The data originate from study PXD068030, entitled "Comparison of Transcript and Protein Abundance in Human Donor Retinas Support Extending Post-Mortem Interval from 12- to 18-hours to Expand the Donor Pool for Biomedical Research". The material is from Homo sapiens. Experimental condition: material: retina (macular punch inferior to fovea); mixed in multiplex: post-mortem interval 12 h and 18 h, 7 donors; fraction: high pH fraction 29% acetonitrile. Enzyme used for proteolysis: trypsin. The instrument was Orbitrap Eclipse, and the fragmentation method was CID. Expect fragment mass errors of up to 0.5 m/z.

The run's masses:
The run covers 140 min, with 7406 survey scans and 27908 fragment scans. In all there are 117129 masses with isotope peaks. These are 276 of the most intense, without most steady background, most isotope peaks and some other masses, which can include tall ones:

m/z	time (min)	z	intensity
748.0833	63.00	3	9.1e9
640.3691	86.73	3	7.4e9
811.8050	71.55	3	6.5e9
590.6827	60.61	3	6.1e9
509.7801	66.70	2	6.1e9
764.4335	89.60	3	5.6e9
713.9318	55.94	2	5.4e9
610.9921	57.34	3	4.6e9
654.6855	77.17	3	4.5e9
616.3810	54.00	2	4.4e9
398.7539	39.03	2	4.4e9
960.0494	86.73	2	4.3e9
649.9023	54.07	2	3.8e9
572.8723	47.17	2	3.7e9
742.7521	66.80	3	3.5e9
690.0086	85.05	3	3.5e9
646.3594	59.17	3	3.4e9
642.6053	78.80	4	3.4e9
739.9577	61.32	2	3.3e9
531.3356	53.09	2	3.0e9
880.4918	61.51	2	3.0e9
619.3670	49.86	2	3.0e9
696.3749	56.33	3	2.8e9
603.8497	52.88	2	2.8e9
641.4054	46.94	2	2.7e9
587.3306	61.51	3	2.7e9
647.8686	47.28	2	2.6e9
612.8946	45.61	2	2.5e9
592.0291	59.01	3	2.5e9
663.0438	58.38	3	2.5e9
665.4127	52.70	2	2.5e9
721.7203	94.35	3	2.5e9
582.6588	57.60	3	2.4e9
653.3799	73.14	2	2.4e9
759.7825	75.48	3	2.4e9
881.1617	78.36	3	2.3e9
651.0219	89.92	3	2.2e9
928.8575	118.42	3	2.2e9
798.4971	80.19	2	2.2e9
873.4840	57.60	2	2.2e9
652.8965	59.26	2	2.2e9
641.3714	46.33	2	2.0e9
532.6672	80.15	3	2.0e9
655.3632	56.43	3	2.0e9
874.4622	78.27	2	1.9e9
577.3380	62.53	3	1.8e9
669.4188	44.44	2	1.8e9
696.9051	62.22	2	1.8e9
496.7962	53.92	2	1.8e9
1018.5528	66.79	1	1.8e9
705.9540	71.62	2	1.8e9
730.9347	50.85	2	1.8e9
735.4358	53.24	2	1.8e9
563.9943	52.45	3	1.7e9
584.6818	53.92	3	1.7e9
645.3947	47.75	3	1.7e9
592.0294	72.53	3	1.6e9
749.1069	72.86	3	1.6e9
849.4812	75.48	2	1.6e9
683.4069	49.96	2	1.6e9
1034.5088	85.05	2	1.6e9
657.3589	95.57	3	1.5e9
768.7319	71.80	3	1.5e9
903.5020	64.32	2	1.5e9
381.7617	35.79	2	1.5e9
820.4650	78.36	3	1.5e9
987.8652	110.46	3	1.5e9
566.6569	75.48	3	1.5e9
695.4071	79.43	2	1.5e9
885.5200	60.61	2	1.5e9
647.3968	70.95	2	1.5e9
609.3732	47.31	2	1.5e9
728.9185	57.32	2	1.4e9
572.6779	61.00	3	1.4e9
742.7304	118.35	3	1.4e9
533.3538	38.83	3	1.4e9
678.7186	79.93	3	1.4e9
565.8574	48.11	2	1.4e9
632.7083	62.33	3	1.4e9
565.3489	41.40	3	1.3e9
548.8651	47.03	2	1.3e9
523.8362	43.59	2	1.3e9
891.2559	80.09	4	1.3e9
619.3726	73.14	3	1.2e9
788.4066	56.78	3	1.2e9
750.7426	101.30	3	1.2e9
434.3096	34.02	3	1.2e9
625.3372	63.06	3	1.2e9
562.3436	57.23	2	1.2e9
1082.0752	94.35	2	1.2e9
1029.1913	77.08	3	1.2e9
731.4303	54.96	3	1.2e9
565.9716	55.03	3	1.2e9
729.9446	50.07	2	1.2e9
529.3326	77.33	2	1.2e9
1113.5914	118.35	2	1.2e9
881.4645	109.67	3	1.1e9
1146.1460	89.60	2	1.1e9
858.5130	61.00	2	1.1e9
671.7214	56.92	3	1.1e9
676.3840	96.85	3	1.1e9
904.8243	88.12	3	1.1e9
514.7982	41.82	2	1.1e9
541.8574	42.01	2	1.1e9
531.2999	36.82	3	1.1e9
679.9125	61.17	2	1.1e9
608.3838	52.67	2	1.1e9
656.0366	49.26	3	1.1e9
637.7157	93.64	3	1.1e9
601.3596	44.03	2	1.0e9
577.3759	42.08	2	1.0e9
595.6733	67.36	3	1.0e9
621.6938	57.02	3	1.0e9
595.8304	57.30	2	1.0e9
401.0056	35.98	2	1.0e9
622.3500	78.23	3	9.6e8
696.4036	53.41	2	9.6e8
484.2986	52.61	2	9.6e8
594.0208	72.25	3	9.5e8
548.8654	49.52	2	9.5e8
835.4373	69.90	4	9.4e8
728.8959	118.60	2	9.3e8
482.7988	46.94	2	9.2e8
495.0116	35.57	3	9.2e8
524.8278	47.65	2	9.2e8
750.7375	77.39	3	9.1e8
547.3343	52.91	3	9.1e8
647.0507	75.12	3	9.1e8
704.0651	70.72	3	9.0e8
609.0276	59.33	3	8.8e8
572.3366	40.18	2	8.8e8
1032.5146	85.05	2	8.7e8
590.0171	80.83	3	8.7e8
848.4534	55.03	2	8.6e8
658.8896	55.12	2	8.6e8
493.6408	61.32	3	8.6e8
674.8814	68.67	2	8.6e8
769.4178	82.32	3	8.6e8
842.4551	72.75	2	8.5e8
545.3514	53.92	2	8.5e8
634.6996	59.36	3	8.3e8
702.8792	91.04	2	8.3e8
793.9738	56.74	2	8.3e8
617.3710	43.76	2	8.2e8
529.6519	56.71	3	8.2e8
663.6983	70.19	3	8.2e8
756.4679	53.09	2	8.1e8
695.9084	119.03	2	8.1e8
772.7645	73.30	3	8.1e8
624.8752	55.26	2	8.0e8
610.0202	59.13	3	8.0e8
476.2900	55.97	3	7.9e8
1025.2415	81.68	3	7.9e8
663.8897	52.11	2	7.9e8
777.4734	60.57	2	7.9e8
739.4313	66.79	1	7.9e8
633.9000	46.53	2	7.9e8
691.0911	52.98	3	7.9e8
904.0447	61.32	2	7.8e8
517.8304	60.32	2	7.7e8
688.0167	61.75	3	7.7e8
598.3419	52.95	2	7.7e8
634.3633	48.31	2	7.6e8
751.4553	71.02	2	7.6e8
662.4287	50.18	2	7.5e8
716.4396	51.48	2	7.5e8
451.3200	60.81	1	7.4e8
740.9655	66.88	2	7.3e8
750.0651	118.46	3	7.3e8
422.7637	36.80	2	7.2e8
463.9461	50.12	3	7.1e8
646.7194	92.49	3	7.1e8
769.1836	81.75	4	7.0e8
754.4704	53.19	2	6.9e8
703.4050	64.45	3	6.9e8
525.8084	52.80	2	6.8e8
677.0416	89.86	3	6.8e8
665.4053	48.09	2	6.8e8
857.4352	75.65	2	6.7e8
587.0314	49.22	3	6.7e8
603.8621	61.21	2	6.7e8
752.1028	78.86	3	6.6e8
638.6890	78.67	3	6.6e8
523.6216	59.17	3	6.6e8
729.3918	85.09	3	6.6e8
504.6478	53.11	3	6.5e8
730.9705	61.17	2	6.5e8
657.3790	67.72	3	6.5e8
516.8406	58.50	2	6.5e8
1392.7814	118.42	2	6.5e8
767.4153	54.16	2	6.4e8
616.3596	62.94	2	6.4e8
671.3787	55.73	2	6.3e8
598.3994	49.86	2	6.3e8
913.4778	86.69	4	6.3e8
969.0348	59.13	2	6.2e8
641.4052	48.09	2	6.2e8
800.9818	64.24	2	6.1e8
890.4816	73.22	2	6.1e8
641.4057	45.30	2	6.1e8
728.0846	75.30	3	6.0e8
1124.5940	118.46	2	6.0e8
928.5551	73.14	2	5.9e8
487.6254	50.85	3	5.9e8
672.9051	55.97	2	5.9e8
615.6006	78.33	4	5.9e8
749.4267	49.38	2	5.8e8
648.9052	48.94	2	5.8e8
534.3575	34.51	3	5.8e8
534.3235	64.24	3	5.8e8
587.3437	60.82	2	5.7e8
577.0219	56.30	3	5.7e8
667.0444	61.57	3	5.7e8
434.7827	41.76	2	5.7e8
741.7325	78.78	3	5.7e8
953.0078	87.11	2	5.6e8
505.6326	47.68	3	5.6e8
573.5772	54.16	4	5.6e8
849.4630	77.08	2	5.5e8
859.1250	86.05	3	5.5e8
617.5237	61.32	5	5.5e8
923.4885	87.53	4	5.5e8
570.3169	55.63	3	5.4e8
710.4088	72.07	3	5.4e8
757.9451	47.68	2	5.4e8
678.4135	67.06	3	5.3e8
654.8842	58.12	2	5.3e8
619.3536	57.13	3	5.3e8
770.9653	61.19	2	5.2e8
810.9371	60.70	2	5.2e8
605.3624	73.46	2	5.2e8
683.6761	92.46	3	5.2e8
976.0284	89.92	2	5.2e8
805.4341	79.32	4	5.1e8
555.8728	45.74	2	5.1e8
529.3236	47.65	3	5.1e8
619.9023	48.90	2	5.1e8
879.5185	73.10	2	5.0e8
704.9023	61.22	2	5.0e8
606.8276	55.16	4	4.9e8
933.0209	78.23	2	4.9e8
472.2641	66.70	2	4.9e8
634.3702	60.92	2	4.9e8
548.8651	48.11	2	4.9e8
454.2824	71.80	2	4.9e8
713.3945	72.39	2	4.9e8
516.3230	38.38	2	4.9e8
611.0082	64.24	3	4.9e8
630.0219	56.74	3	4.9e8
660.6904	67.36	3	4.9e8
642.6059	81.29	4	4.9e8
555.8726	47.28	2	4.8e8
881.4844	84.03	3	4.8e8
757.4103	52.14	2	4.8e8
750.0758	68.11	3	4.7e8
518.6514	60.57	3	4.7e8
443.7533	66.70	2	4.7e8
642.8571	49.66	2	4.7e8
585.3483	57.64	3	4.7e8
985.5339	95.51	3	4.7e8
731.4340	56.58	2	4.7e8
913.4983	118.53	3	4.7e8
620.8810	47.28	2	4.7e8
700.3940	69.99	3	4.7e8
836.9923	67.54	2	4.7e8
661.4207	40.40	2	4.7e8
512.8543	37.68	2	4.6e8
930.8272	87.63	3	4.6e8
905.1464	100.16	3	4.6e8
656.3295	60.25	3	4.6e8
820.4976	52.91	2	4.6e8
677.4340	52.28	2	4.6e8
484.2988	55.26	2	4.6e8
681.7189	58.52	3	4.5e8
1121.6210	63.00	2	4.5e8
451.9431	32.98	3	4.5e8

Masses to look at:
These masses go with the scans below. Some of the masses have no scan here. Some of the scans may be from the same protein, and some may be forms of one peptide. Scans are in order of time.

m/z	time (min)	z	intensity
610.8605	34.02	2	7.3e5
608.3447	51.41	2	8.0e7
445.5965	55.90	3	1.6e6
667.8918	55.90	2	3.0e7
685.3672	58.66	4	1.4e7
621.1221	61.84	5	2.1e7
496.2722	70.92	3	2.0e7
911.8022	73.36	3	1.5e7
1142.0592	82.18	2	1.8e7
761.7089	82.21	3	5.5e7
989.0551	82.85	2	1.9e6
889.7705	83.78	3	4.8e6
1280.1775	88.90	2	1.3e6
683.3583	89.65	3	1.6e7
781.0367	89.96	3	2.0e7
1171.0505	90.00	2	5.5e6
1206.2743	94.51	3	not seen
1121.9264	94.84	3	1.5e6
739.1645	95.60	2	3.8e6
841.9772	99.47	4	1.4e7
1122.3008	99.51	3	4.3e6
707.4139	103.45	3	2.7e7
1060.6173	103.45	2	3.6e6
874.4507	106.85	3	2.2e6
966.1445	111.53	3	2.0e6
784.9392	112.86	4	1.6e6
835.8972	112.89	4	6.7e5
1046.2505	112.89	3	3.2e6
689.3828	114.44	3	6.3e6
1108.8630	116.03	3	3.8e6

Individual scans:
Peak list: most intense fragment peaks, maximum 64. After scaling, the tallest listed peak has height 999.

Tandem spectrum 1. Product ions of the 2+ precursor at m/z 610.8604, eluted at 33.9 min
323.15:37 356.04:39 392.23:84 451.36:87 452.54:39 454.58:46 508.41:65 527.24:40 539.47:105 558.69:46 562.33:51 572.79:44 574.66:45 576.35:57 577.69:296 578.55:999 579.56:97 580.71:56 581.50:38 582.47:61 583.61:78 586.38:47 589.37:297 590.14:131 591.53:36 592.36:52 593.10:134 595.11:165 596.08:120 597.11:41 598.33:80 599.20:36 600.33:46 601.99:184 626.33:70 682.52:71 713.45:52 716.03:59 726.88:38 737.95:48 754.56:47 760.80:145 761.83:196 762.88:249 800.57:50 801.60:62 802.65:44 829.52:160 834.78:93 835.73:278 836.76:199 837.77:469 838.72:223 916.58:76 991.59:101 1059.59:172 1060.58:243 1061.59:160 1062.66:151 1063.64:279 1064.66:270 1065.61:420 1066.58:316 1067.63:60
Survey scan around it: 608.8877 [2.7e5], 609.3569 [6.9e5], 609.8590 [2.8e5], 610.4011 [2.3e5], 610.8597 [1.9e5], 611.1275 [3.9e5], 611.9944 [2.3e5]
Peptide matches: unidentified

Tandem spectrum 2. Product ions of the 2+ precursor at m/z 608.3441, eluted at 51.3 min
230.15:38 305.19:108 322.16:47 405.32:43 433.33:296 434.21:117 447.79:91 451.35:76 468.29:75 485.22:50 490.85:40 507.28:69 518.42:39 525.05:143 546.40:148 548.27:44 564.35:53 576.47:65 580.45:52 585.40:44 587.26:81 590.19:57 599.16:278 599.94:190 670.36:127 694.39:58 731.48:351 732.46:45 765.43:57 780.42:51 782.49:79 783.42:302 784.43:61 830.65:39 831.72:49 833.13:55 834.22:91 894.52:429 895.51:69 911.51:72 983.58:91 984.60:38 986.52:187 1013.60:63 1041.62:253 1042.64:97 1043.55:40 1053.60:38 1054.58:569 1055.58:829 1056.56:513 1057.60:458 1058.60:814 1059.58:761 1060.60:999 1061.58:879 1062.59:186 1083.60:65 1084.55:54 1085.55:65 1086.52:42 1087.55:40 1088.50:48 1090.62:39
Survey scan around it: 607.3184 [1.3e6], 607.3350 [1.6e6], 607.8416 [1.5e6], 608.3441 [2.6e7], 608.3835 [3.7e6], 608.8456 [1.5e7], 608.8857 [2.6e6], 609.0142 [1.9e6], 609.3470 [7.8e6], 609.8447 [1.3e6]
Peptide matches:
1. [TMTpro]-QLGQYFR - 95%
Protein: Carbonic anhydrase 14 (CA14, Q9ULX7)
Labelled peaks: b5 894.52 | b4 731.48 | y6 783.42 | b1 433.33 | parent-H2O 2+ 599.16 | b6 1041.62 | b2 546.40 | y5 670.36 | b1 M+1 434.21 | y2-NH3 305.19 | b6 M+1 1042.64 | y3-NH3 468.29 | b5 M+1 895.51 | a6 1013.60 | y6 M+1 784.43 | y6-H2O 765.43 | y3 485.22 | y2 322.16 | b4 M+1 732.46 | b3-H2O 585.40 | a1 405.32 | a2 518.42

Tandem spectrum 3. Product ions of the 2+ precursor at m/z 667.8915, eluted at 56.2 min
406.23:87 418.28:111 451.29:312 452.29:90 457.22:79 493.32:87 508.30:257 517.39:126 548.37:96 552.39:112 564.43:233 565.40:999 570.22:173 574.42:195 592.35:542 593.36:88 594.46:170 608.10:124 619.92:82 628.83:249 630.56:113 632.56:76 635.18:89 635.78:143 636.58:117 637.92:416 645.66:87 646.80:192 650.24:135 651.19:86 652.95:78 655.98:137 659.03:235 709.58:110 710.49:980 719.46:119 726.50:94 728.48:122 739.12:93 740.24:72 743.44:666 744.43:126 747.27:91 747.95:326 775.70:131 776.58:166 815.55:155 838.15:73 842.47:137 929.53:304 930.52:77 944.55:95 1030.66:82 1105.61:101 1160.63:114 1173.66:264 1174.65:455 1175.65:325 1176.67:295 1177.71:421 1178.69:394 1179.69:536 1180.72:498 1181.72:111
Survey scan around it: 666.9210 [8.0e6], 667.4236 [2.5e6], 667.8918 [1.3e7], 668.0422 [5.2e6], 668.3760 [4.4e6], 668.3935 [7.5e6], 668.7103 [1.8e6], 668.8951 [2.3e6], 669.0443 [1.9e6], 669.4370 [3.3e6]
Peptide matches:
1. [TMTpro]-TSVPPFNLR - 99%
Protein: Carbonic anhydrase 14 (CA14, Q9ULX7)
Labelled peaks: y6 743.44 | b3 592.35 | y8 929.53 | parent-H2O 2+ 659.03 | a3 564.43 | b3-H2O 574.42 | y7 842.47 | y6 M+1 744.43 | b8 1160.63 | b3 M+1 593.36 | b1 406.23 | b2 493.32 | b7-NH3 1030.66 | y8 M+1 930.52

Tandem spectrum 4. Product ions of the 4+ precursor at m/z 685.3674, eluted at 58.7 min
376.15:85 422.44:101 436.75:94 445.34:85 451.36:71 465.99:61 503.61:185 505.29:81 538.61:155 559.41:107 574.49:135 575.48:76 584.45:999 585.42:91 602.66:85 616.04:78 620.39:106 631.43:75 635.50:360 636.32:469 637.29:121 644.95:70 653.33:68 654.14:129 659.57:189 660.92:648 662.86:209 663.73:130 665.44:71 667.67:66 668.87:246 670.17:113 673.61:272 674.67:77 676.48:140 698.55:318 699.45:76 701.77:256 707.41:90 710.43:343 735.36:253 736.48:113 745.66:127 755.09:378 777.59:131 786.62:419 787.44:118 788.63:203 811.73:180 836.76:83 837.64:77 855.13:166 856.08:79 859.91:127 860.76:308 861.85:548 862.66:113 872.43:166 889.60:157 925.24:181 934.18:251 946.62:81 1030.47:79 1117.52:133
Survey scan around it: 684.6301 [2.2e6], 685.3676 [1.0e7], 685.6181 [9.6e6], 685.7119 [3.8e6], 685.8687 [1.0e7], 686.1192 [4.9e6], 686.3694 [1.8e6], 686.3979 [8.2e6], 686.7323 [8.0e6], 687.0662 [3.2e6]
Peptide matches:
1. [TMTpro]-SLDK[TMTpro]DPMLLSGTHVMEGSGR - 99%
Protein: Plasma membrane calcium-transporting ATPase 4 (ATP2B4, P23634)
Labelled peaks: b5 2+ 584.45 | y6 636.32 | y15 2+ 786.62 | b8 2+ 755.09 | b7 2+ 698.55 | y7 735.36 | b12 2+ 934.18 | b12-H2O 2+ 925.24 | b9 2+ 811.73 | y8 872.43 | b10 2+ 855.13 | y11 or y18 2+ 1117.52 | y18 3+ or b15 3+ 745.66 | y6 M+1 637.29 | y7 M+1 736.48 | y11 2+ 559.41 | b3 620.39 | y8 2+ 436.75 | y4 376.15 | b18 3+ 836.76 | y5 or b2 505.29 | y10 1030.47 | y12 2+ 616.04

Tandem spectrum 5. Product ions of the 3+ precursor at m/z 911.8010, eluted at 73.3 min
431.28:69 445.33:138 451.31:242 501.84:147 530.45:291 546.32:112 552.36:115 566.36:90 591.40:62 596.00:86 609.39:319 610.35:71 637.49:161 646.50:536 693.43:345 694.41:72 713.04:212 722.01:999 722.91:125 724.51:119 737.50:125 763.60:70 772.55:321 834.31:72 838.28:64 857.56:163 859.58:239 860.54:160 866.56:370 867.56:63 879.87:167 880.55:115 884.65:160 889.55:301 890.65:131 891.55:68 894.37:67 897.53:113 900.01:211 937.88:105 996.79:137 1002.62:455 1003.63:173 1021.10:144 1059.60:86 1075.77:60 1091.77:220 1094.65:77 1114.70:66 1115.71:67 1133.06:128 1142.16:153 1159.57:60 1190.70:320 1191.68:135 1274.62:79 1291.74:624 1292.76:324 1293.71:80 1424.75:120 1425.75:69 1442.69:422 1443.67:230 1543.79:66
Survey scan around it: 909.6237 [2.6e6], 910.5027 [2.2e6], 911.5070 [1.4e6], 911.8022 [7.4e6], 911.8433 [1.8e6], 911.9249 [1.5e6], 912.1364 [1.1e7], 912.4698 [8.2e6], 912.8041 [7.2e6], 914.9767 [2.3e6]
Peptide matches:
1. [TMTpro]-LQM[Oxidation]PVLGMTPADDFC[Carbamidomethyl]QGTK[TMTpro] - 99%
Protein: Dihydropyrimidinase-related protein 4 (DPYSL4, O14531)
Labelled peaks: y10 2+ 722.01 | b9 1291.74 | b9 2+ 646.50 | b6 1002.62 | y10 1442.69 | y13 2+ 866.56 | b3 693.43 | b9 M+1 1292.76 | y11 2+ 772.55 | b8 1190.70 | y3 609.39 | b5 889.55 | b7 2+ 530.45 | y1 451.31 | y10 M+1 1443.67 | b17 2+ 1091.77 | y10-H2O 2+ 713.04 | b6 M+1 1003.63 | y13-H2O 2+ 857.56 | b9-H2O 2+ 637.49 | b18 2+ 1142.16 | b6 2+ 501.84 | y16 2+ 1021.10 | b5 2+ 445.33 | b8 M+1 1191.68 | b5 M+1 890.65 | b18-H2O 2+ 1133.06 | y4 737.50 | y10-H2O 1424.75 | y2 552.36 | y5-NH3 880.55 | y5 897.53 | b2 546.32 | b8 2+ 596.00 | b7 1059.60 | y8 1274.62 | y17 2+ 1094.65 | b3 M+1 694.41 | y3 M+1 610.35 | y11-H2O 2+ 763.60 | y10-H2O M+1 1425.75 | y11 1543.79 | y3-H2O 591.40 | y7 1159.57

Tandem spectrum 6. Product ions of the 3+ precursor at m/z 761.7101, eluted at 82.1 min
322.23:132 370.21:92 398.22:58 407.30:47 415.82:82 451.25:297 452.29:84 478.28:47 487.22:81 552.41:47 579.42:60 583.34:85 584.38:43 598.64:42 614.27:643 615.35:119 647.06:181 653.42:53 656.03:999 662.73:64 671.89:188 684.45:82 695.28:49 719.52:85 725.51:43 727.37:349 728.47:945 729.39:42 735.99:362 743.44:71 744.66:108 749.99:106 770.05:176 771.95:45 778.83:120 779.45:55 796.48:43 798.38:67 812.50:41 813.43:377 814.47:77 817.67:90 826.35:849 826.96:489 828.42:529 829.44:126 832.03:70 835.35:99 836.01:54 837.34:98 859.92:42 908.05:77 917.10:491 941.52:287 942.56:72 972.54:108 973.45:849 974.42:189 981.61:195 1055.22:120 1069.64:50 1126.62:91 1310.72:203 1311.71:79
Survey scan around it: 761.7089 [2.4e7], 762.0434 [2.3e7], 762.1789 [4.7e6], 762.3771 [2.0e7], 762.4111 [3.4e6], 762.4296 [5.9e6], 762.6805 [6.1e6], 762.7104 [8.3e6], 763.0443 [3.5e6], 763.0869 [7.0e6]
Peptide matches:
1. [TMTpro]-FMTEC[Carbamidomethyl]PSGQLTLYEFR - 99%
Protein: Guanylyl cyclase-activating protein 1 (GUCA1A, P43080)
Labelled peaks: y11 2+ 656.03 | b10 2+ 728.47 | b12-H2O 2+ 826.35 | b5 973.45 | y4 614.27 | y6 828.42 | b13 2+ 917.10 | b4 813.43 | y12 2+ 735.99 | y5 727.37 | y3 451.25 | y7 941.52 | y11 1310.72 | b14 2+ 981.61 | b5 M+1 974.42 | b9 2+ 671.89 | y11-H2O 2+ 647.06 | b11-H2O 2+ 770.05 | y2 322.23 | y6 M+1 829.44 | b15 2+ 1055.22 | b11 2+ 778.83 | y4 M+1 615.35 | b14-H2O 2+ 972.54 | b12 2+ 835.35 | y9 1126.62 | b10-H2O 2+ 719.52 | b2 583.34 | b3 684.45 | b5 2+ 487.22 | y11 M+1 1311.71 | b4 M+1 814.47 | y7 M+1 942.56 | b9-H2O 2+ 662.73 | y8 1069.64 | b2 M+1 584.38

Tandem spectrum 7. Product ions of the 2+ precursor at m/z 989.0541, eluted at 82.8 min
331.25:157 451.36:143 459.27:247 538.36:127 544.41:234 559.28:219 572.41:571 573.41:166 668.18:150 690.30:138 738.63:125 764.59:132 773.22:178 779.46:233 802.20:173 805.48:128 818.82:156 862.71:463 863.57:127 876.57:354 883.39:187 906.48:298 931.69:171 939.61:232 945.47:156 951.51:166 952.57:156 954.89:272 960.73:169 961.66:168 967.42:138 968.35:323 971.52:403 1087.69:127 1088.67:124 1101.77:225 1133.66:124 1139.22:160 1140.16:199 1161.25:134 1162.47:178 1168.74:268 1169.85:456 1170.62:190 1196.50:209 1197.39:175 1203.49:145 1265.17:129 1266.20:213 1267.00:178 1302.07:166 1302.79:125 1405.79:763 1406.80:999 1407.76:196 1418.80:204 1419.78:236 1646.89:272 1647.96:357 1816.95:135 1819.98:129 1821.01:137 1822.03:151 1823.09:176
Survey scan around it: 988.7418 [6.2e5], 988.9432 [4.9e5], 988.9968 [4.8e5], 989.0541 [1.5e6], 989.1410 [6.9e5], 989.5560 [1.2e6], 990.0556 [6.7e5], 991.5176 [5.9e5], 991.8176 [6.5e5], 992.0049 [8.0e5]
Peptide matches:
1. [TMTpro]-PGLPTTFATLDIDGVR - 25%
2. anything else - 75%
Protein: Gephyrin (GPHN, Q9NQX3), if the peptide is right
Labelled peaks: y13 1405.79 | b3 572.41 | b13 1646.89 | b2 459.27 | a3 544.41 | y5 559.28 | b11 1418.80 | b3 M+1 573.41 | y3 331.25

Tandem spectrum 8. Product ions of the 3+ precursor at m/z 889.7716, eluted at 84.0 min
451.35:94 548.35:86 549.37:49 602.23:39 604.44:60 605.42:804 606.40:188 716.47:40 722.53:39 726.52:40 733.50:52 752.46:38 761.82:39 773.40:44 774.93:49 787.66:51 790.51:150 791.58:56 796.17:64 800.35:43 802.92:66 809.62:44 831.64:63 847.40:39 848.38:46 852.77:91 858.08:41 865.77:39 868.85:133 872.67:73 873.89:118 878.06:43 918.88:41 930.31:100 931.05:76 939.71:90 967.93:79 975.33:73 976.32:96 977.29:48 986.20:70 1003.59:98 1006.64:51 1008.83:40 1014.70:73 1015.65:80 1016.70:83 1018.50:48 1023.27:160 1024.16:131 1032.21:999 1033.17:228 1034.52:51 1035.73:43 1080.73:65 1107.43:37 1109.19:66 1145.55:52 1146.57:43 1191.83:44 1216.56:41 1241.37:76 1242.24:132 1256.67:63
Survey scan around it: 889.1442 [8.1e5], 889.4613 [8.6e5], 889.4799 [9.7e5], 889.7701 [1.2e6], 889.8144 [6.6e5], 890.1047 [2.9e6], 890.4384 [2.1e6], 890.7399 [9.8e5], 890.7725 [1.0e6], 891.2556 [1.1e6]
Peptide matches:
1. C[Carbamidomethyl]HDFQC[Carbamidomethyl]ALLANLFASEGQPGK[TMTpro] - 99%
Protein: Ester hydrolase C11orf54 (C11orf54, Q9H0W9)
Labelled peaks: b18 2+ 1032.21 | y3 605.42 | y3 M+1 606.40 | b18-H2O 2+ 1023.27 | y5 790.51 | y1 451.35 | b16 2+ 939.71 | b17 2+ 967.93 | b20 2+ 1109.19 | b19 2+ 1080.73 | b14 2+ 831.64 | y5 M+1 791.58 | b9 1145.55 | y4 733.50 | y7 1006.64 | b6 848.38 | b9 M+1 1146.57 | b10 1216.56 | y11 2+ 726.52 | y4-NH3 716.47 | b12 2+ 722.53

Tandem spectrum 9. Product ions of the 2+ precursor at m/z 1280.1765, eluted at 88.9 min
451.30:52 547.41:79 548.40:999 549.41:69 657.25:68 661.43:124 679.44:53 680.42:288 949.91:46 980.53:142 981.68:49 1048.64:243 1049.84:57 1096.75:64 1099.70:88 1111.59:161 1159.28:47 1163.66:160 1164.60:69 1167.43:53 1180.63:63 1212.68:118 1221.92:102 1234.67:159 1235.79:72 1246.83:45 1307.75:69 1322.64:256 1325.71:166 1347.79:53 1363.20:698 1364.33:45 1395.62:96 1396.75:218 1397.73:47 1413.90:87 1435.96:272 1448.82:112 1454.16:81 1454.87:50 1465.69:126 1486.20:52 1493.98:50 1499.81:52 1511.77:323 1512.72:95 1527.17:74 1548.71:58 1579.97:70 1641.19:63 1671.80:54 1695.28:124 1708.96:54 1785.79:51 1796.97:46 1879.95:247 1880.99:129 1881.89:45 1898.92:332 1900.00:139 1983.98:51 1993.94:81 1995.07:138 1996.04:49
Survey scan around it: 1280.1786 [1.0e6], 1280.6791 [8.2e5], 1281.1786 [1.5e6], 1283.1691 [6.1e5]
Peptide matches:
1. [TMTpro]-FLDGNEMTLADC[Carbamidomethyl]NLLPK[TMTpro] - 99%
Protein: Chloride intracellular channel protein 4 (CLIC4, Q9Y696)
Labelled peaks: y2 548.40 | b14 1898.92 | b11 1511.77 | b3 680.42 | y14 1879.95 | y6 1048.64 | b10 1396.75 | b9 1325.71 | b7 1111.59 | y7 1163.66 | y8 1234.67 | b6 980.53 | b14 M+1 1900.00 | y15 1995.07 | y14 M+1 1880.99 | y3 661.43 | b8 1212.68 | y10 1448.82 | b11 M+1 1512.72 | b15-H2O 1993.94 | b2-H2O 547.41 | y8 M+1 1235.79 | y11 1579.97 | b9-H2O 1307.75 | y7 M+1 1164.60 | y2 M+1 549.41 | y6 M+1 1049.84 | b12 1671.80 | y12 1708.96 | y9 1347.79 | y1 451.30 | b13 1785.79 | a15 1983.98 | b6 M+1 981.68 | y15 M+1 1996.04 | b10 M+1 1397.73

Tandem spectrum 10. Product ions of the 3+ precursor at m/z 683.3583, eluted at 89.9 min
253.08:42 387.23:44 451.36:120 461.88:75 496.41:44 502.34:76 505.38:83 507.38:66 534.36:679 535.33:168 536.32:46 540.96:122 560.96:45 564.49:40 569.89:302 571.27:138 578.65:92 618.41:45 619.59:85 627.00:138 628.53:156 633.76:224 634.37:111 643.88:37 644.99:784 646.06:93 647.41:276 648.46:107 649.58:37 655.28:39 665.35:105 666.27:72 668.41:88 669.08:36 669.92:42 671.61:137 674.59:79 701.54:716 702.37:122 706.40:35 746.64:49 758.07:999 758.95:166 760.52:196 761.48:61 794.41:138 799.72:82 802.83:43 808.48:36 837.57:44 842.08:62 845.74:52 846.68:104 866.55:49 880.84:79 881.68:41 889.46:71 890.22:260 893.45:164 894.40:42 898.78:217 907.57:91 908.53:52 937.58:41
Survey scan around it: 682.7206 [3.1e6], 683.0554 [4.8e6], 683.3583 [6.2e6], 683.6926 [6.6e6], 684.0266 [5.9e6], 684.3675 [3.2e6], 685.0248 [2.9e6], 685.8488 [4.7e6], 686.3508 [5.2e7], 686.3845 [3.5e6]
Peptide matches:
1. [TMTpro]-GSQEC[Carbamidomethyl]FQFILPALPH - 90%
Protein: Gephyrin (GPHN, Q9NQX3)
Labelled peaks: b10 2+ 758.07 | b8 2+ 644.99 | b9 2+ 701.54 | y5 534.36 | y6 647.41 | b13 2+ 898.78 | y7 760.52 | y5 M+1 535.33 | b7 2+ 571.27 | y6 M+1 648.46 | y8 907.57 | b12 2+ 842.08 | y7 M+1 761.48 | y8 M+1 908.53 | b5 866.55 | y2 253.08 | b4 706.40

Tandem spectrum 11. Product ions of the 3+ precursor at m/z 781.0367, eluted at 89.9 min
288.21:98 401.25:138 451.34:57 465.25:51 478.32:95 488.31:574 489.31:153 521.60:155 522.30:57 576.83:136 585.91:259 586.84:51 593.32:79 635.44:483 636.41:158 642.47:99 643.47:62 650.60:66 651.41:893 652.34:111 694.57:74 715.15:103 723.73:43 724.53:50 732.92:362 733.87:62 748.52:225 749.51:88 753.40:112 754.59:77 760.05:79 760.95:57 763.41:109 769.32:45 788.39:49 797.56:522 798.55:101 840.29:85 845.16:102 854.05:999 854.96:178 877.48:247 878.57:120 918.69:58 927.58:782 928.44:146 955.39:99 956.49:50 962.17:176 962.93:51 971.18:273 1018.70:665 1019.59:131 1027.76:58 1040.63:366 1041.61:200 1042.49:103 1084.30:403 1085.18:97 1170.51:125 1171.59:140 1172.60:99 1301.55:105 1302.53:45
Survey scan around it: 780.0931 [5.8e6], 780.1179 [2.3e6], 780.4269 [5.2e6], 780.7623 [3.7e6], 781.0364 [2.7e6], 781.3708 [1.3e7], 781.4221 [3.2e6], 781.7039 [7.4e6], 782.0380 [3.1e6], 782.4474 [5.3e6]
Peptide matches:
1. [TMTpro]-C[Carbamidomethyl]QC[Carbamidomethyl]SDSQMYEIFSIIR - 99%
Protein: Dihydropyrimidinase-related protein 4 (DPYSL4, O14531)
Labelled peaks: b11 2+ 854.05 | b8 2+ 651.41 | b12 2+ 927.58 | b14-H2O 2+ 1018.70 | y4 488.31 | b10 2+ 797.56 | y5 635.44 | b15 2+ 1084.30 | y8 1040.63 | b9 2+ 732.92 | b13 2+ 971.18 | y7 877.48 | y6 748.52 | y8 M+1 1041.61 | y5 M+1 636.41 | y4 M+1 489.31 | y9 1171.59 | y3 401.25 | b7 1170.51 | y7 M+1 878.57 | b3 753.40 | b8 1301.55 | b8-H2O 2+ 642.47 | y9 M+1 1172.60 | b5 955.39 | y2 288.21 | b5 2+ 478.32 | y6 M+1 749.51 | b4 840.29 | b2 593.32 | y10 2+ 650.60 | b1 465.25 | b5 M+1 956.49 | b10-H2O 2+ 788.39 | b8 M+1 1302.53 | b9-H2O 2+ 723.73

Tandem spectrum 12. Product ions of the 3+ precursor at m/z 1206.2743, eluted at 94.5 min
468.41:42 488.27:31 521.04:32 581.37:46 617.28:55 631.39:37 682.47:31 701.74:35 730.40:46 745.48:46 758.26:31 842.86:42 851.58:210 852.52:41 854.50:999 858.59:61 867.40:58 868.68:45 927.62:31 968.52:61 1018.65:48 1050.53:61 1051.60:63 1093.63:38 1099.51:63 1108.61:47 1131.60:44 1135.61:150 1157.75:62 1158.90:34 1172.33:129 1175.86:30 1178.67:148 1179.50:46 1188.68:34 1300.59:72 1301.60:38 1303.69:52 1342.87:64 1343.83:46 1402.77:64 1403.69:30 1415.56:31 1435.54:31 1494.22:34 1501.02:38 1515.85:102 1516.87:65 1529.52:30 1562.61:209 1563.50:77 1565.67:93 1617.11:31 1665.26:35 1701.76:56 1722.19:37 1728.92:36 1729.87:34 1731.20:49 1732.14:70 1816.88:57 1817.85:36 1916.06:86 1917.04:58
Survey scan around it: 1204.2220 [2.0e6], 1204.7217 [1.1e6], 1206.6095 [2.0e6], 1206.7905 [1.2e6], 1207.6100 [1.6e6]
Peptide matches:
1. [TMTpro]-AALANLC[Carbamidomethyl]IGDVITAIDGENTSNMTHLEAQNR - 99%
Protein: PDZ and LIM domain protein 1 (PDLIM1, O00151)
Labelled peaks: y15 2+ 851.58 | b12 1515.85 | b27 2+ 1565.67 | b16 1916.06 | y11 1300.59 | b12 M+1 1516.87 | b11 1402.77 | y21 2+ 1157.75 | b6 858.59 | y8 968.52 | y7 867.40 | b16 M+1 1917.04 | y16 1816.88 | y15 1701.76 | y5 617.28 | b10 1303.69 | b7 1018.65 | y6 730.40 | b5 745.48 | b8 1131.60 | y11 M+1 1301.60 | b4 631.39 | y16 M+1 1817.85 | b9 1188.68 | y4 488.27 | b11 M+1 1403.69

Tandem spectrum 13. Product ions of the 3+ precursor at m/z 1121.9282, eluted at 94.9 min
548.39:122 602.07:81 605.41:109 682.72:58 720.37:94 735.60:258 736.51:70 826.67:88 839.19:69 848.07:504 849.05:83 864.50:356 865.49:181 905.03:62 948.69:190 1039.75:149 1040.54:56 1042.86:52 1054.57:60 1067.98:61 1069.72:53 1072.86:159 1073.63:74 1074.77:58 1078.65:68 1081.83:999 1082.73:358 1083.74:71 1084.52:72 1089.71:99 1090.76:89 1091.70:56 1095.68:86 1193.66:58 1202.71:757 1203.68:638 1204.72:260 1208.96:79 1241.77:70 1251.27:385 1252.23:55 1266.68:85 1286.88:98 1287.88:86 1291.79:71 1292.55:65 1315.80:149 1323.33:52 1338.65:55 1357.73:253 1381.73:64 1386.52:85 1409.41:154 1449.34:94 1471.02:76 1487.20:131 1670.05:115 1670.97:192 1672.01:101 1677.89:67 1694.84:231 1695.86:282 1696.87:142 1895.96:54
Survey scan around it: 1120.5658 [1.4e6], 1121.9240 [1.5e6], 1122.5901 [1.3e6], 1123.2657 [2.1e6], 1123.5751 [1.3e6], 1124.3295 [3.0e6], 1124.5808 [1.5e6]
Peptide matches:
1. [TMTpro]-MSLVEPQIPGISIPTDTSNMDLN[Deamidated]GPK[TMTpro] - 80%
2. [TMTpro]-MSLVEPQIPGISIPTDTSN[Deamidated]MDLNGPK[TMTpro] - 10%
Protein: Exosome complex exonuclease RRP44 (DIS3, Q9Y2L1)
Labelled peaks, assuming the first: y18 2+ 1081.83 | b8 1202.71 | b8 M+1 1203.68 | y13 2+ 848.07 | b5 864.50 | y13 M+1 1695.86 | b4 or b11 2+ 735.60 | y13 1694.84 | b5 M+1 865.49 | y2 548.39 | b13 1670.05 | y3 605.41 | b7 1089.71 | y4 720.37 | b13-H2O 2+ 826.67 | b8 2+ 602.07 | y21-H2O 2+ 1241.77 | y13-NH3 1677.89 | y10 1381.73 | y8 1193.66 | b17 2+ 1042.86

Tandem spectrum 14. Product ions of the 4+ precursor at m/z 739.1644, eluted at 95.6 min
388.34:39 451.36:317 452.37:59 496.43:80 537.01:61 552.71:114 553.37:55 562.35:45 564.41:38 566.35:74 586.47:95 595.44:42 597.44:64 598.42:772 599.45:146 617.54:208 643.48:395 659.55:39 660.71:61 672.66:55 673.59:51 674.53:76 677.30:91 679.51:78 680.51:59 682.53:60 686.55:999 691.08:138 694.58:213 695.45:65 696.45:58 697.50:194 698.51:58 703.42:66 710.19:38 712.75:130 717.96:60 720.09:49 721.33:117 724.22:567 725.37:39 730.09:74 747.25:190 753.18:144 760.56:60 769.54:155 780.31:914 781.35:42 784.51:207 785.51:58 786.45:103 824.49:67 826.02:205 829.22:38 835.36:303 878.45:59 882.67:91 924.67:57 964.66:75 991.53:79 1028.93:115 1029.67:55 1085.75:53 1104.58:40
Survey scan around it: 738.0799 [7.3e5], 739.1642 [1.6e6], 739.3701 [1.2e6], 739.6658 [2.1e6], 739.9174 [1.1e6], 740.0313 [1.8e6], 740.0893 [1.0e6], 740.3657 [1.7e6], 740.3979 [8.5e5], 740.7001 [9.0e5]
Peptide matches:
1. [TMTpro]-DNN[Deamidated]GTALLEFDK[TMTpro]ELSVFK[TMTpro] - 80%
2. [TMTpro]-DN[Deamidated]NGTALLEFDK[TMTpro]ELSVFK[TMTpro] - 15%
Protein: Inositol polyphosphate-5-phosphatase A (INPP5A, Q14642)
Labelled peaks, assuming the first: y2 598.42 | y1 451.36 | b9 2+ or y10 3+ 617.54 | y4 784.51 | y3 697.50 | y15 3+ 769.54 | y2 M+1 599.45 | b10 2+ 691.08 | b13 2+ 1028.93 | b7 991.53 | y3-H2O 679.51 | b12 2+ 964.66 | b6 878.45 | y1 M+1 452.37 | y3 M+1 698.51 | y4 M+1 785.51 | b14 2+ 1085.75 | b8 1104.58

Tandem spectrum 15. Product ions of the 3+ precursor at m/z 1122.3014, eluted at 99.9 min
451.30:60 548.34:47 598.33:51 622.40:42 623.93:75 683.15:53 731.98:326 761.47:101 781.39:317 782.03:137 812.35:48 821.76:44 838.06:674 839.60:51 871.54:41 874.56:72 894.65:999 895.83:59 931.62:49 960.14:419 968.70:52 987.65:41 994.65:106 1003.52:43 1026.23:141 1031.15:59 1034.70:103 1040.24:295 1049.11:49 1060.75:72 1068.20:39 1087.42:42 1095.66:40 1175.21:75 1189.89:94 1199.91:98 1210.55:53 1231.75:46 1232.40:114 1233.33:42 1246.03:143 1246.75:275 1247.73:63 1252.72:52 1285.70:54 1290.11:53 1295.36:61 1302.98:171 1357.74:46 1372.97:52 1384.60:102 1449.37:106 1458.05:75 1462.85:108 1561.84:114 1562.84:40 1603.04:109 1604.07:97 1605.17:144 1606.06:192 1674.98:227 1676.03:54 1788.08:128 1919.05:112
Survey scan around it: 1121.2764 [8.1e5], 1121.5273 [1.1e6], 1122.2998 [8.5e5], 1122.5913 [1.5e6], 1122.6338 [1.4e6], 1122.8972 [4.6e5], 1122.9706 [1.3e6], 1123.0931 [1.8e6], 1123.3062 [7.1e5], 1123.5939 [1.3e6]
Peptide matches:
1. [TMTpro]-ENLQLNQETEAIK[TMTpro]EELLYFK[TMTpro] - 90%
Protein: N-acetyltaurine hydrolase (PTER, Q96BW5)
Labelled peaks: b17 2+ 1302.98 | b16 2+ or y7 1246.03 | y15 2+ 1232.40 | b18 2+ 1384.60 | y3 761.47 | b15 2+ 1189.89 | y14 2+ 1175.21 | b13 2+ 1060.75 | y4 874.56 | y1 451.30 | y2 598.33 | y8 2+ 839.60 | y10 2+ 931.62 | b2 548.34 | b9-NH3 1357.74 | y5 987.65

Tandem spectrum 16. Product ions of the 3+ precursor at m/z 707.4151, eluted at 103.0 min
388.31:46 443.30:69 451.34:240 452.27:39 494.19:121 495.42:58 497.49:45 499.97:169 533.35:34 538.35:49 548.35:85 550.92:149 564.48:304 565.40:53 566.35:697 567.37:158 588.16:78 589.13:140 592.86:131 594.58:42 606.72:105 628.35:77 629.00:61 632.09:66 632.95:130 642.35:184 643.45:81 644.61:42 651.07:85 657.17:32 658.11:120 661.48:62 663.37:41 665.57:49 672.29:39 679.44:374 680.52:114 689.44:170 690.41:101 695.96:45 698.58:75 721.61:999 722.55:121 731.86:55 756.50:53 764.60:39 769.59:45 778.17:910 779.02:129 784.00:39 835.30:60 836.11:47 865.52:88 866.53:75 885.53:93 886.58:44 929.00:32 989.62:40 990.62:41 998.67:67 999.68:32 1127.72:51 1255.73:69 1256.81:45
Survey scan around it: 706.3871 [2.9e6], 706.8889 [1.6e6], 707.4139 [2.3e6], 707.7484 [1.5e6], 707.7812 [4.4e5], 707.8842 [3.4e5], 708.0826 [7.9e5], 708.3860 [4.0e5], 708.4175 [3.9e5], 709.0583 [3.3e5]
Peptide matches:
1. [TMTpro]-AGPILELEQWIDK[TMTpro] - 99%
Protein: Corrinoid adenosyltransferase MMAB (MMAB, Q96EY8)
Labelled peaks: b10 2+ 721.61 | b11 2+ 778.17 | y2 566.35 | y3 679.44 | b8 2+ 564.48 | y1 451.34 | b7 2+ 499.97 | y2 M+1 567.37 | y3 M+1 680.52 | b6 885.53 | y4 865.52 | y2-H2O 548.35 | b9 2+ 628.35 | b6 2+ 443.30 | b9 1255.73 | b7 998.67 | y3-H2O 661.48 | b5 756.50 | b8 1127.72 | b9 M+1 1256.81 | b6 M+1 886.58 | y1 M+1 452.27 | b7 M+1 999.68

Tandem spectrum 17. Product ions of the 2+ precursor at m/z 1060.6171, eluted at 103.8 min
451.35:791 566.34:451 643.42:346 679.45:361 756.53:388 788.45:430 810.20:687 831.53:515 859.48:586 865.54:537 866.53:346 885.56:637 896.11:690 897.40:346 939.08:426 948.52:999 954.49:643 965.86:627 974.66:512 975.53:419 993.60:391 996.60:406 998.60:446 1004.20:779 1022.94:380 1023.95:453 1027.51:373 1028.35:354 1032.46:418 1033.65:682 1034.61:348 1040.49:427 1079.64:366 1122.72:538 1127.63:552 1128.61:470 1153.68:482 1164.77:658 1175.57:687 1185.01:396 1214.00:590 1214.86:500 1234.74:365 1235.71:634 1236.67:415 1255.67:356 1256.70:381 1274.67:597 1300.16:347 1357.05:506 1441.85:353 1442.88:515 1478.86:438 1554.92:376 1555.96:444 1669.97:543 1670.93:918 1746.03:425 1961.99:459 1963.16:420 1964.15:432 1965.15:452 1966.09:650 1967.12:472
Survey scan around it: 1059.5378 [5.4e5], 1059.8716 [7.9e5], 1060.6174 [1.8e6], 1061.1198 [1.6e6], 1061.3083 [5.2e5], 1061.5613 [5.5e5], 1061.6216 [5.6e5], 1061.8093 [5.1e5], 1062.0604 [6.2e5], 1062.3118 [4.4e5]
Same neutral mass as scan 16, at another charge. Shared peaks include that scan's b6, b7, b8, b9, y1, y2, y3 and y4.
Peptide matches:
1. [TMTpro]-AGPILELEQWIDK[TMTpro] - 99%
Protein: Corrinoid adenosyltransferase MMAB (MMAB, Q96EY8)
Labelled peaks: y1 451.35 | b6 885.56 | y7 1235.71 | b8 1127.63 | b12 1669.97 | y6 1122.72 | y4 865.54 | b8 M+1 1128.61 | y2 566.34 | b7 998.60 | b11 M+1 1555.96 | y7 M+1 1236.67 | y5 993.60 | b5 756.53 | b11 1554.92 | y3 679.45 | b9 1255.67 | b10 1441.85 | b4 643.42 | y4 M+1 866.53

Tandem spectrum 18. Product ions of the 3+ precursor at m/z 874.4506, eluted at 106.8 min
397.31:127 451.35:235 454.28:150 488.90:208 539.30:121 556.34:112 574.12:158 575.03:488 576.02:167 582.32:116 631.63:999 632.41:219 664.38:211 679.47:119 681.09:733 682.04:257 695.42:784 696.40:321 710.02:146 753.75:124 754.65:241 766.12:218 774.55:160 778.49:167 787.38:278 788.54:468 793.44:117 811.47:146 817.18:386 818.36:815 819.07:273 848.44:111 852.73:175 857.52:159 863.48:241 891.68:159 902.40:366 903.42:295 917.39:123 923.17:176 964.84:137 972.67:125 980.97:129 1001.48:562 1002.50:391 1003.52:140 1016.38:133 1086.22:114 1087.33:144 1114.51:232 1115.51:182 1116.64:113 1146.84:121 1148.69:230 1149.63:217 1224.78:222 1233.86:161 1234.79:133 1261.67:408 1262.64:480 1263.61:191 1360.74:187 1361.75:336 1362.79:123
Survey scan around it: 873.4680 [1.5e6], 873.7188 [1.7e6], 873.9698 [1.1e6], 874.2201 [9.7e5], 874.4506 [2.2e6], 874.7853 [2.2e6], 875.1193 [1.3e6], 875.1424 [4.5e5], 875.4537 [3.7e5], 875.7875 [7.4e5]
Peptide matches:
1. [TMTpro]-NYLPAIN[Deamidated]GIVFLVDC[Carbamidomethyl]ADHER - 85%
2. anything else - 15%
Protein: Small COPII coat GTPase SAR1B (SAR1B, Q9Y6B6)
Labelled peaks: y10 2+ 631.63 | b3 695.42 | b10 2+ or y11 2+ 681.09 | y8 1001.48 | b8 2+ 575.03 | y10 or b9 1261.67 | y8 M+1 1002.50 | y7 902.40 | b3 M+1 696.40 | y6 787.38 | b11 2+ 754.65 | b5 863.48 | y9 1114.51 | b8 1148.69 | y13 2+ 766.12 | y11 or b10 1360.74 | y9 M+1 1115.51 | b4-H2O 774.55 | y4-NH3 539.30 | b2 582.32 | y4 556.34

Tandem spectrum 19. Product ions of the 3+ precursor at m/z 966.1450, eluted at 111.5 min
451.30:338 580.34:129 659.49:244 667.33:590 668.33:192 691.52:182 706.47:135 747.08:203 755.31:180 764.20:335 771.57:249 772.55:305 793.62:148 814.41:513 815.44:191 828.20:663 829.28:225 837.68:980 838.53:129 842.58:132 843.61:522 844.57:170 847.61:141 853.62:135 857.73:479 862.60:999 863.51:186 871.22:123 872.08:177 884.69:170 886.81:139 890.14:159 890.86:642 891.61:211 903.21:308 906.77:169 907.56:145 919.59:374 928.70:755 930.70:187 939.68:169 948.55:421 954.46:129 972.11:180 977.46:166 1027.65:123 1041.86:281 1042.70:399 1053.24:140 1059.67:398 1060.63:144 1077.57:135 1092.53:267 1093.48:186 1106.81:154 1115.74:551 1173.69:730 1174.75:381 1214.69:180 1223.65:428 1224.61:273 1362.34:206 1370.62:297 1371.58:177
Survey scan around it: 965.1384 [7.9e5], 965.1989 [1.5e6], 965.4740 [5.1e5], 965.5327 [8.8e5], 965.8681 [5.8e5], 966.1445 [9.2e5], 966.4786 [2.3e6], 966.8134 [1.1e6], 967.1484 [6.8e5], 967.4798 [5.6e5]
Peptide matches:
1. [TMTpro]-QLLLASENPQQFMDYFSEEFR - 99%
Protein: DNA/RNA-binding protein KIN17 (KIN, O60870)
Labelled peaks: y13 2+ 862.60 | b12 2+ 837.68 | b8 1173.69 | y5 667.33 | b16 2+ 1115.74 | b5 843.61 | y6 814.41 | b18 2+ or y9 1223.65 | b7 1059.67 | b8 M+1 1174.75 | y14 2+ 919.59 | y3 451.30 | b11 2+ 764.20 | b13 2+ 903.21 | b4 772.55 | y10 1370.62 | y8 1092.53 | b3 659.49 | y5 M+1 668.33 | y6 M+1 815.44 | b6 930.70 | y8 M+1 1093.48 | b18-H2O 2+ 1214.69 | y10 M+1 1371.58 | b5 M+1 844.57 | y7 977.46 | b16-H2O 2+ 1106.81 | b7 M+1 1060.63 | y4 580.34 | y16 2+ 1027.65

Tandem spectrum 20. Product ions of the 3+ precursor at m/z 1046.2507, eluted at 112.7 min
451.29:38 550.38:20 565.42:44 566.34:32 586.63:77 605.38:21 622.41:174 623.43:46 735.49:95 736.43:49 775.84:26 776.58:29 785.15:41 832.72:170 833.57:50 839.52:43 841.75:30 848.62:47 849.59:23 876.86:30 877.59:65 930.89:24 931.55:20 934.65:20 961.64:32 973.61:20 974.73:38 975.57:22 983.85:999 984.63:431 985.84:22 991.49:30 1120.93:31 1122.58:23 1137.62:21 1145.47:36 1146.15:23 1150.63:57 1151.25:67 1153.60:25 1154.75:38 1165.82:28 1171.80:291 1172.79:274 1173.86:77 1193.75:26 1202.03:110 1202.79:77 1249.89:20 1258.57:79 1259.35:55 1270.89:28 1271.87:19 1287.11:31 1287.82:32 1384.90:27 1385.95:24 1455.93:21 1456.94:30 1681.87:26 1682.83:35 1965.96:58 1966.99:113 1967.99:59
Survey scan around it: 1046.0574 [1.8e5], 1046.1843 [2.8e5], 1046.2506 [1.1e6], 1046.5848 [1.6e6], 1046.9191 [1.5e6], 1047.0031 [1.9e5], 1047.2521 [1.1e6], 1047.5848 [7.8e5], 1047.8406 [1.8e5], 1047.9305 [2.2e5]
Peptide matches:
1. [TMTpro]-EELDSLMTDETIANVPILILGNK[TMTpro] - 99%
Protein: Small COPII coat GTPase SAR1B (SAR1B, Q9Y6B6)
Labelled peaks: b15 2+ 983.85 | y8 1171.80 | y3 622.41 | b12-H2O 2+ 832.72 | b19 2+ 1202.03 | y4 735.49 | b15 1965.96 | y4 M+1 736.43 | y5 848.62 | y3 M+1 623.43 | y2 565.42 | y1 451.29 | y8-NH3 1154.75 | y6 961.64 | y21 2+ 1287.82 | b6 991.49 | b13 2+ 876.86 | y9 1270.89 | y10 1384.90 | b12 1681.87 | y10 M+1 1385.95 | b7 1122.58 | y5 M+1 849.59 | y3-NH3 605.38 | y11 1455.93 | b6-H2O 973.61 | y9 M+1 1271.87

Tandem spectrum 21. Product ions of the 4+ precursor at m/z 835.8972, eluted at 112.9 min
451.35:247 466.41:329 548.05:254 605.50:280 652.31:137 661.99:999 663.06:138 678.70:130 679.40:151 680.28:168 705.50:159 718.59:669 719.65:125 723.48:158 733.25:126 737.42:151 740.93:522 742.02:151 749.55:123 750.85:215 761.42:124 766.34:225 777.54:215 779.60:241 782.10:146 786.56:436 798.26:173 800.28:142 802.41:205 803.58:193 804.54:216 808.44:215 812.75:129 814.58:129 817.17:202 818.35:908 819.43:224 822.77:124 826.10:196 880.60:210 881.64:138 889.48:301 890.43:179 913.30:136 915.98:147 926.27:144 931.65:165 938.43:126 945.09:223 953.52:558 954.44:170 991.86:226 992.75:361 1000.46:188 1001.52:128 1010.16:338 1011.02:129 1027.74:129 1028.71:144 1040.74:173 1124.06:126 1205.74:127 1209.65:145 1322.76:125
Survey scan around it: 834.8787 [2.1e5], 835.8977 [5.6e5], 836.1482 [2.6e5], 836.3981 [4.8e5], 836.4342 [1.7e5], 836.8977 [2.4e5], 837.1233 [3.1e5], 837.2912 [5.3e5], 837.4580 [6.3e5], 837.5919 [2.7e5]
Peptide matches:
1. [TMTpro]-LLASEIYDILQSSNMADGDSFNEM[Oxidation]NSR - 99%
Protein: Armadillo repeat-containing protein 1 (ARMC1, Q9NVT9)
Labelled peaks: b5 818.35 | b10 2+ 718.59 | y17 2+ 953.52 | y18 2+ 1010.16 | b6 2+ 466.41 | y16 2+ 889.48 | y6 766.34 | b5 M+1 819.43 | y14 2+ 802.41 | y8 1000.46 | b6 931.65 | b8 1209.65 | y5 652.31 | y7 913.30 | b16 2+ 1027.74 | y8 M+1 1001.52 | y21 2+ or b20-H2O 2+ 1205.74 | y20 2+ 1124.06 | b9 1322.76

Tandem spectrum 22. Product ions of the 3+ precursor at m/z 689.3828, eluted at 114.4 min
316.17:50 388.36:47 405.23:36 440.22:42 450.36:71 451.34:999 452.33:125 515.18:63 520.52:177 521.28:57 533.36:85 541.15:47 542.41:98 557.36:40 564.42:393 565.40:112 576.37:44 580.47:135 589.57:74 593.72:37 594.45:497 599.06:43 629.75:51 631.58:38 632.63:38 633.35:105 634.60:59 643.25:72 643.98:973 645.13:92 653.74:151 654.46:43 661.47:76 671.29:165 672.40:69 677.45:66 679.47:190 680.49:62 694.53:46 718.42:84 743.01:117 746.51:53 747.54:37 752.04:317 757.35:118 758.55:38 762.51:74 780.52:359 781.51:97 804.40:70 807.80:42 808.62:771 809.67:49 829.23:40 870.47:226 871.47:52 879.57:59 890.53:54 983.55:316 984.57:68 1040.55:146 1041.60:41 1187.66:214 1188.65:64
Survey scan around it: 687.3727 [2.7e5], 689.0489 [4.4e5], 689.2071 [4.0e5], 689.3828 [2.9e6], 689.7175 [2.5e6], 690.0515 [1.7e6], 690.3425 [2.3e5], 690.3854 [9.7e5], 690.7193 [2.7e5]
Peptide matches:
1. [TMTpro]-TEC[Trioxidation]ALLGFVTDLK[TMTpro] - 80%
2. anything else - 20%
Protein: Plasma membrane calcium-transporting ATPase 4 (ATP2B4, P23634), if the peptide is right
Labelled peaks: y1 451.34 | b9 2+ 643.98 | b12 2+ 808.62 | b8 2+ 594.45 | y2 564.42 | y4 780.52 | b11 2+ 752.04 | b6 983.55 | b5 870.47 | b8 1187.66 | y3 679.47 | b7 1040.55 | y1 M+1 452.33 | b4 757.35 | b11-H2O 2+ 743.01 | y2 M+1 565.40 | y7 2+ 542.41 | y4 M+1 781.51 | y7-H2O 2+ 533.36 | y3-H2O 661.47 | y4-H2O 762.51 | b6 M+1 984.57 | b8 M+1 1188.65 | y3 M+1 680.49 | y5 879.57 | b5 M+1 871.47 | b10 2+ 694.53 | y8 2+ 599.06 | b7 M+1 1041.60 | b4 M+1 758.55

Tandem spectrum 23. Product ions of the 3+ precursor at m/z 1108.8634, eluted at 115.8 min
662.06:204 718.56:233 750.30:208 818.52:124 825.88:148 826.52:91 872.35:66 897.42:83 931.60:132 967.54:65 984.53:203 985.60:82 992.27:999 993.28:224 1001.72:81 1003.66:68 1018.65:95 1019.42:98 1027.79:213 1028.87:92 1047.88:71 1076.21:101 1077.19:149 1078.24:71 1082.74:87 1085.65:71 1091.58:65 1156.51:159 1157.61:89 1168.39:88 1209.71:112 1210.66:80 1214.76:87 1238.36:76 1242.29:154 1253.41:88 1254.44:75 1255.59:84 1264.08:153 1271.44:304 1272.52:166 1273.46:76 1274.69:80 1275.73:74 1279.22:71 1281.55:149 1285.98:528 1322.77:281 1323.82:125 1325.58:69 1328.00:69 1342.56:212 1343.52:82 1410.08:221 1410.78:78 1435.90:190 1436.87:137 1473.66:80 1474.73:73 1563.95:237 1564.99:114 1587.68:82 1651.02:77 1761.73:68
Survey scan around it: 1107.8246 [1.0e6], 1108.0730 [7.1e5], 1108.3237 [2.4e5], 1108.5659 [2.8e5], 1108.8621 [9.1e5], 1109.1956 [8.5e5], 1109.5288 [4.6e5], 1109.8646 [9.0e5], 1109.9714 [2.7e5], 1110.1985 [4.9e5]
Compared with scan 21, the neutral mass is about 15.99 Da lighter. The peaks in common include scan 21's b5, b6, b8, b9, b10 2+ and b16 2+. Moved by the same mass: that scan's y6 to 750.30, y7 to 897.42, y8 to 984.53.
Peptide matches:
1. [TMTpro]-LLASEIYDILQSSNMADGDSFNEMNSR - 99%
Protein: Armadillo repeat-containing protein 1 (ARMC1, Q9NVT9)
Labelled peaks: b15 2+ 992.27 | y11 1271.44 | b9 1322.77 | b11 1563.95 | b10 2+ 718.56 | b16 2+ 1027.79 | y12 1342.56 | y6 750.30 | y8 984.53 | b10 1435.90 | y11 M+1 1272.52 | y10 1156.51 | b10 M+1 1436.87 | b6 931.60 | b9 M+1 1323.82 | b5 818.52 | b11 M+1 1564.99 | b8 1209.71 | b17-H2O 2+ 1076.21 | b16-H2O 2+ 1018.65 | y10 M+1 1157.61 | b20 2+ 1214.76 | y7 897.42 | y14 1587.68 | y8 M+1 985.60 | y12 M+1 1343.52 | y13 1473.66 | b8 M+1 1210.66 | b12 1651.02 | y13 M+1 1474.73 | b21-H2O 2+ 1279.22 | y12-NH3 1325.58 | y16 1761.73 | y16-H2O 2+ 872.35 | y8-NH3 967.54

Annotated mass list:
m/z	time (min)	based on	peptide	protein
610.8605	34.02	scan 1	unknown	-
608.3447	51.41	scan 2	[TMTpro]-QLGQYFR	CA14
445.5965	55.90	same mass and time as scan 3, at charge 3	[TMTpro]-TSVPPFNLR	CA14
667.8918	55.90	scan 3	[TMTpro]-TSVPPFNLR	CA14
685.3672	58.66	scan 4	[TMTpro]-SLDK[TMTpro]DPMLLSGTHVMEGSGR	ATP2B4
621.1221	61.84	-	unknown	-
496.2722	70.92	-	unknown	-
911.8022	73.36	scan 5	[TMTpro]-LQM[Oxidation]PVLGMTPADDFC[Carbamidomethyl]QGTK[TMTpro]	DPYSL4
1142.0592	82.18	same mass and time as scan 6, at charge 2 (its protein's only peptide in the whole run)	[TMTpro]-FMTEC[Carbamidomethyl]PSGQLTLYEFR	GUCA1A (rests on one peptide)
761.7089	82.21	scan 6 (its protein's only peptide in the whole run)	[TMTpro]-FMTEC[Carbamidomethyl]PSGQLTLYEFR	GUCA1A (rests on one peptide)
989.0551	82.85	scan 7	[TMTpro]-PGLPTTFATLDIDGVR (only a guess)	GPHN, if the peptide is right
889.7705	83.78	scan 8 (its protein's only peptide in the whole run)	C[Carbamidomethyl]HDFQC[Carbamidomethyl]ALLANLFASEGQPGK[TMTpro]	C11orf54 (rests on one peptide)
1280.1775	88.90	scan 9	[TMTpro]-FLDGNEMTLADC[Carbamidomethyl]NLLPK[TMTpro]	CLIC4
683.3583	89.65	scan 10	[TMTpro]-GSQEC[Carbamidomethyl]FQFILPALPH	GPHN
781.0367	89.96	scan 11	[TMTpro]-C[Carbamidomethyl]QC[Carbamidomethyl]SDSQMYEIFSIIR	DPYSL4
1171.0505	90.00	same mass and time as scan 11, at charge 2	[TMTpro]-C[Carbamidomethyl]QC[Carbamidomethyl]SDSQMYEIFSIIR	DPYSL4
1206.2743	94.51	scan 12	[TMTpro]-AALANLC[Carbamidomethyl]IGDVITAIDGENTSNMTHLEAQNR	PDLIM1
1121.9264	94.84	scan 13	[TMTpro]-MSLVEPQIPGISIPTDTSNMDLN[Deamidated]GPK[TMTpro] (site uncertain)	DIS3
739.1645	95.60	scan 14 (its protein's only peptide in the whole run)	[TMTpro]-DNN[Deamidated]GTALLEFDK[TMTpro]ELSVFK[TMTpro] (site uncertain)	INPP5A (rests on one peptide)
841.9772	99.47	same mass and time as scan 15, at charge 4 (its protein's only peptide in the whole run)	[TMTpro]-ENLQLNQETEAIK[TMTpro]EELLYFK[TMTpro]	PTER (rests on one peptide)
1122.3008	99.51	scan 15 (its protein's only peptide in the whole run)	[TMTpro]-ENLQLNQETEAIK[TMTpro]EELLYFK[TMTpro]	PTER (rests on one peptide)
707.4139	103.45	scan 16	[TMTpro]-AGPILELEQWIDK[TMTpro]	MMAB
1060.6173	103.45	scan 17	[TMTpro]-AGPILELEQWIDK[TMTpro]	MMAB
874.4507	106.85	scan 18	[TMTpro]-NYLPAIN[Deamidated]GIVFLVDC[Carbamidomethyl]ADHER	SAR1B
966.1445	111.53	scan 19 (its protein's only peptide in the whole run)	[TMTpro]-QLLLASENPQQFMDYFSEEFR	KIN (rests on one peptide)
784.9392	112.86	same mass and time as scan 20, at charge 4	[TMTpro]-EELDSLMTDETIANVPILILGNK[TMTpro]	SAR1B
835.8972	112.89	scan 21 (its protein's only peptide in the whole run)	[TMTpro]-LLASEIYDILQSSNMADGDSFNEM[Oxidation]NSR	ARMC1 (rests on one peptide)
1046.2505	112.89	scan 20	[TMTpro]-EELDSLMTDETIANVPILILGNK[TMTpro]	SAR1B
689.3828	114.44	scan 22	[TMTpro]-TEC[Trioxidation]ALLGFVTDLK[TMTpro] (uncertain)	ATP2B4, if the peptide is right
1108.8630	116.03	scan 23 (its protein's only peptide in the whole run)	[TMTpro]-LLASEIYDILQSSNMADGDSFNEMNSR	ARMC1 (rests on one peptide)

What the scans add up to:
- Scans 2 and 3: 2 peptides of Carbonic anhydrase 14 (CA14, Q9ULX7). These scans cover residues 191-199 and 205-211 of its 337 residues.
- Scans 5 and 11: 2 peptides of Dihydropyrimidinase-related protein 4 (DPYSL4, O14531). These scans cover residues 76-94 and 174-189 of its 572 residues.
- Scans 18 and 20: 2 peptides of Small COPII coat GTPase SAR1B (SAR1B, Q9Y6B6). These scans cover residues 88-107 and 113-135 of its 198 residues.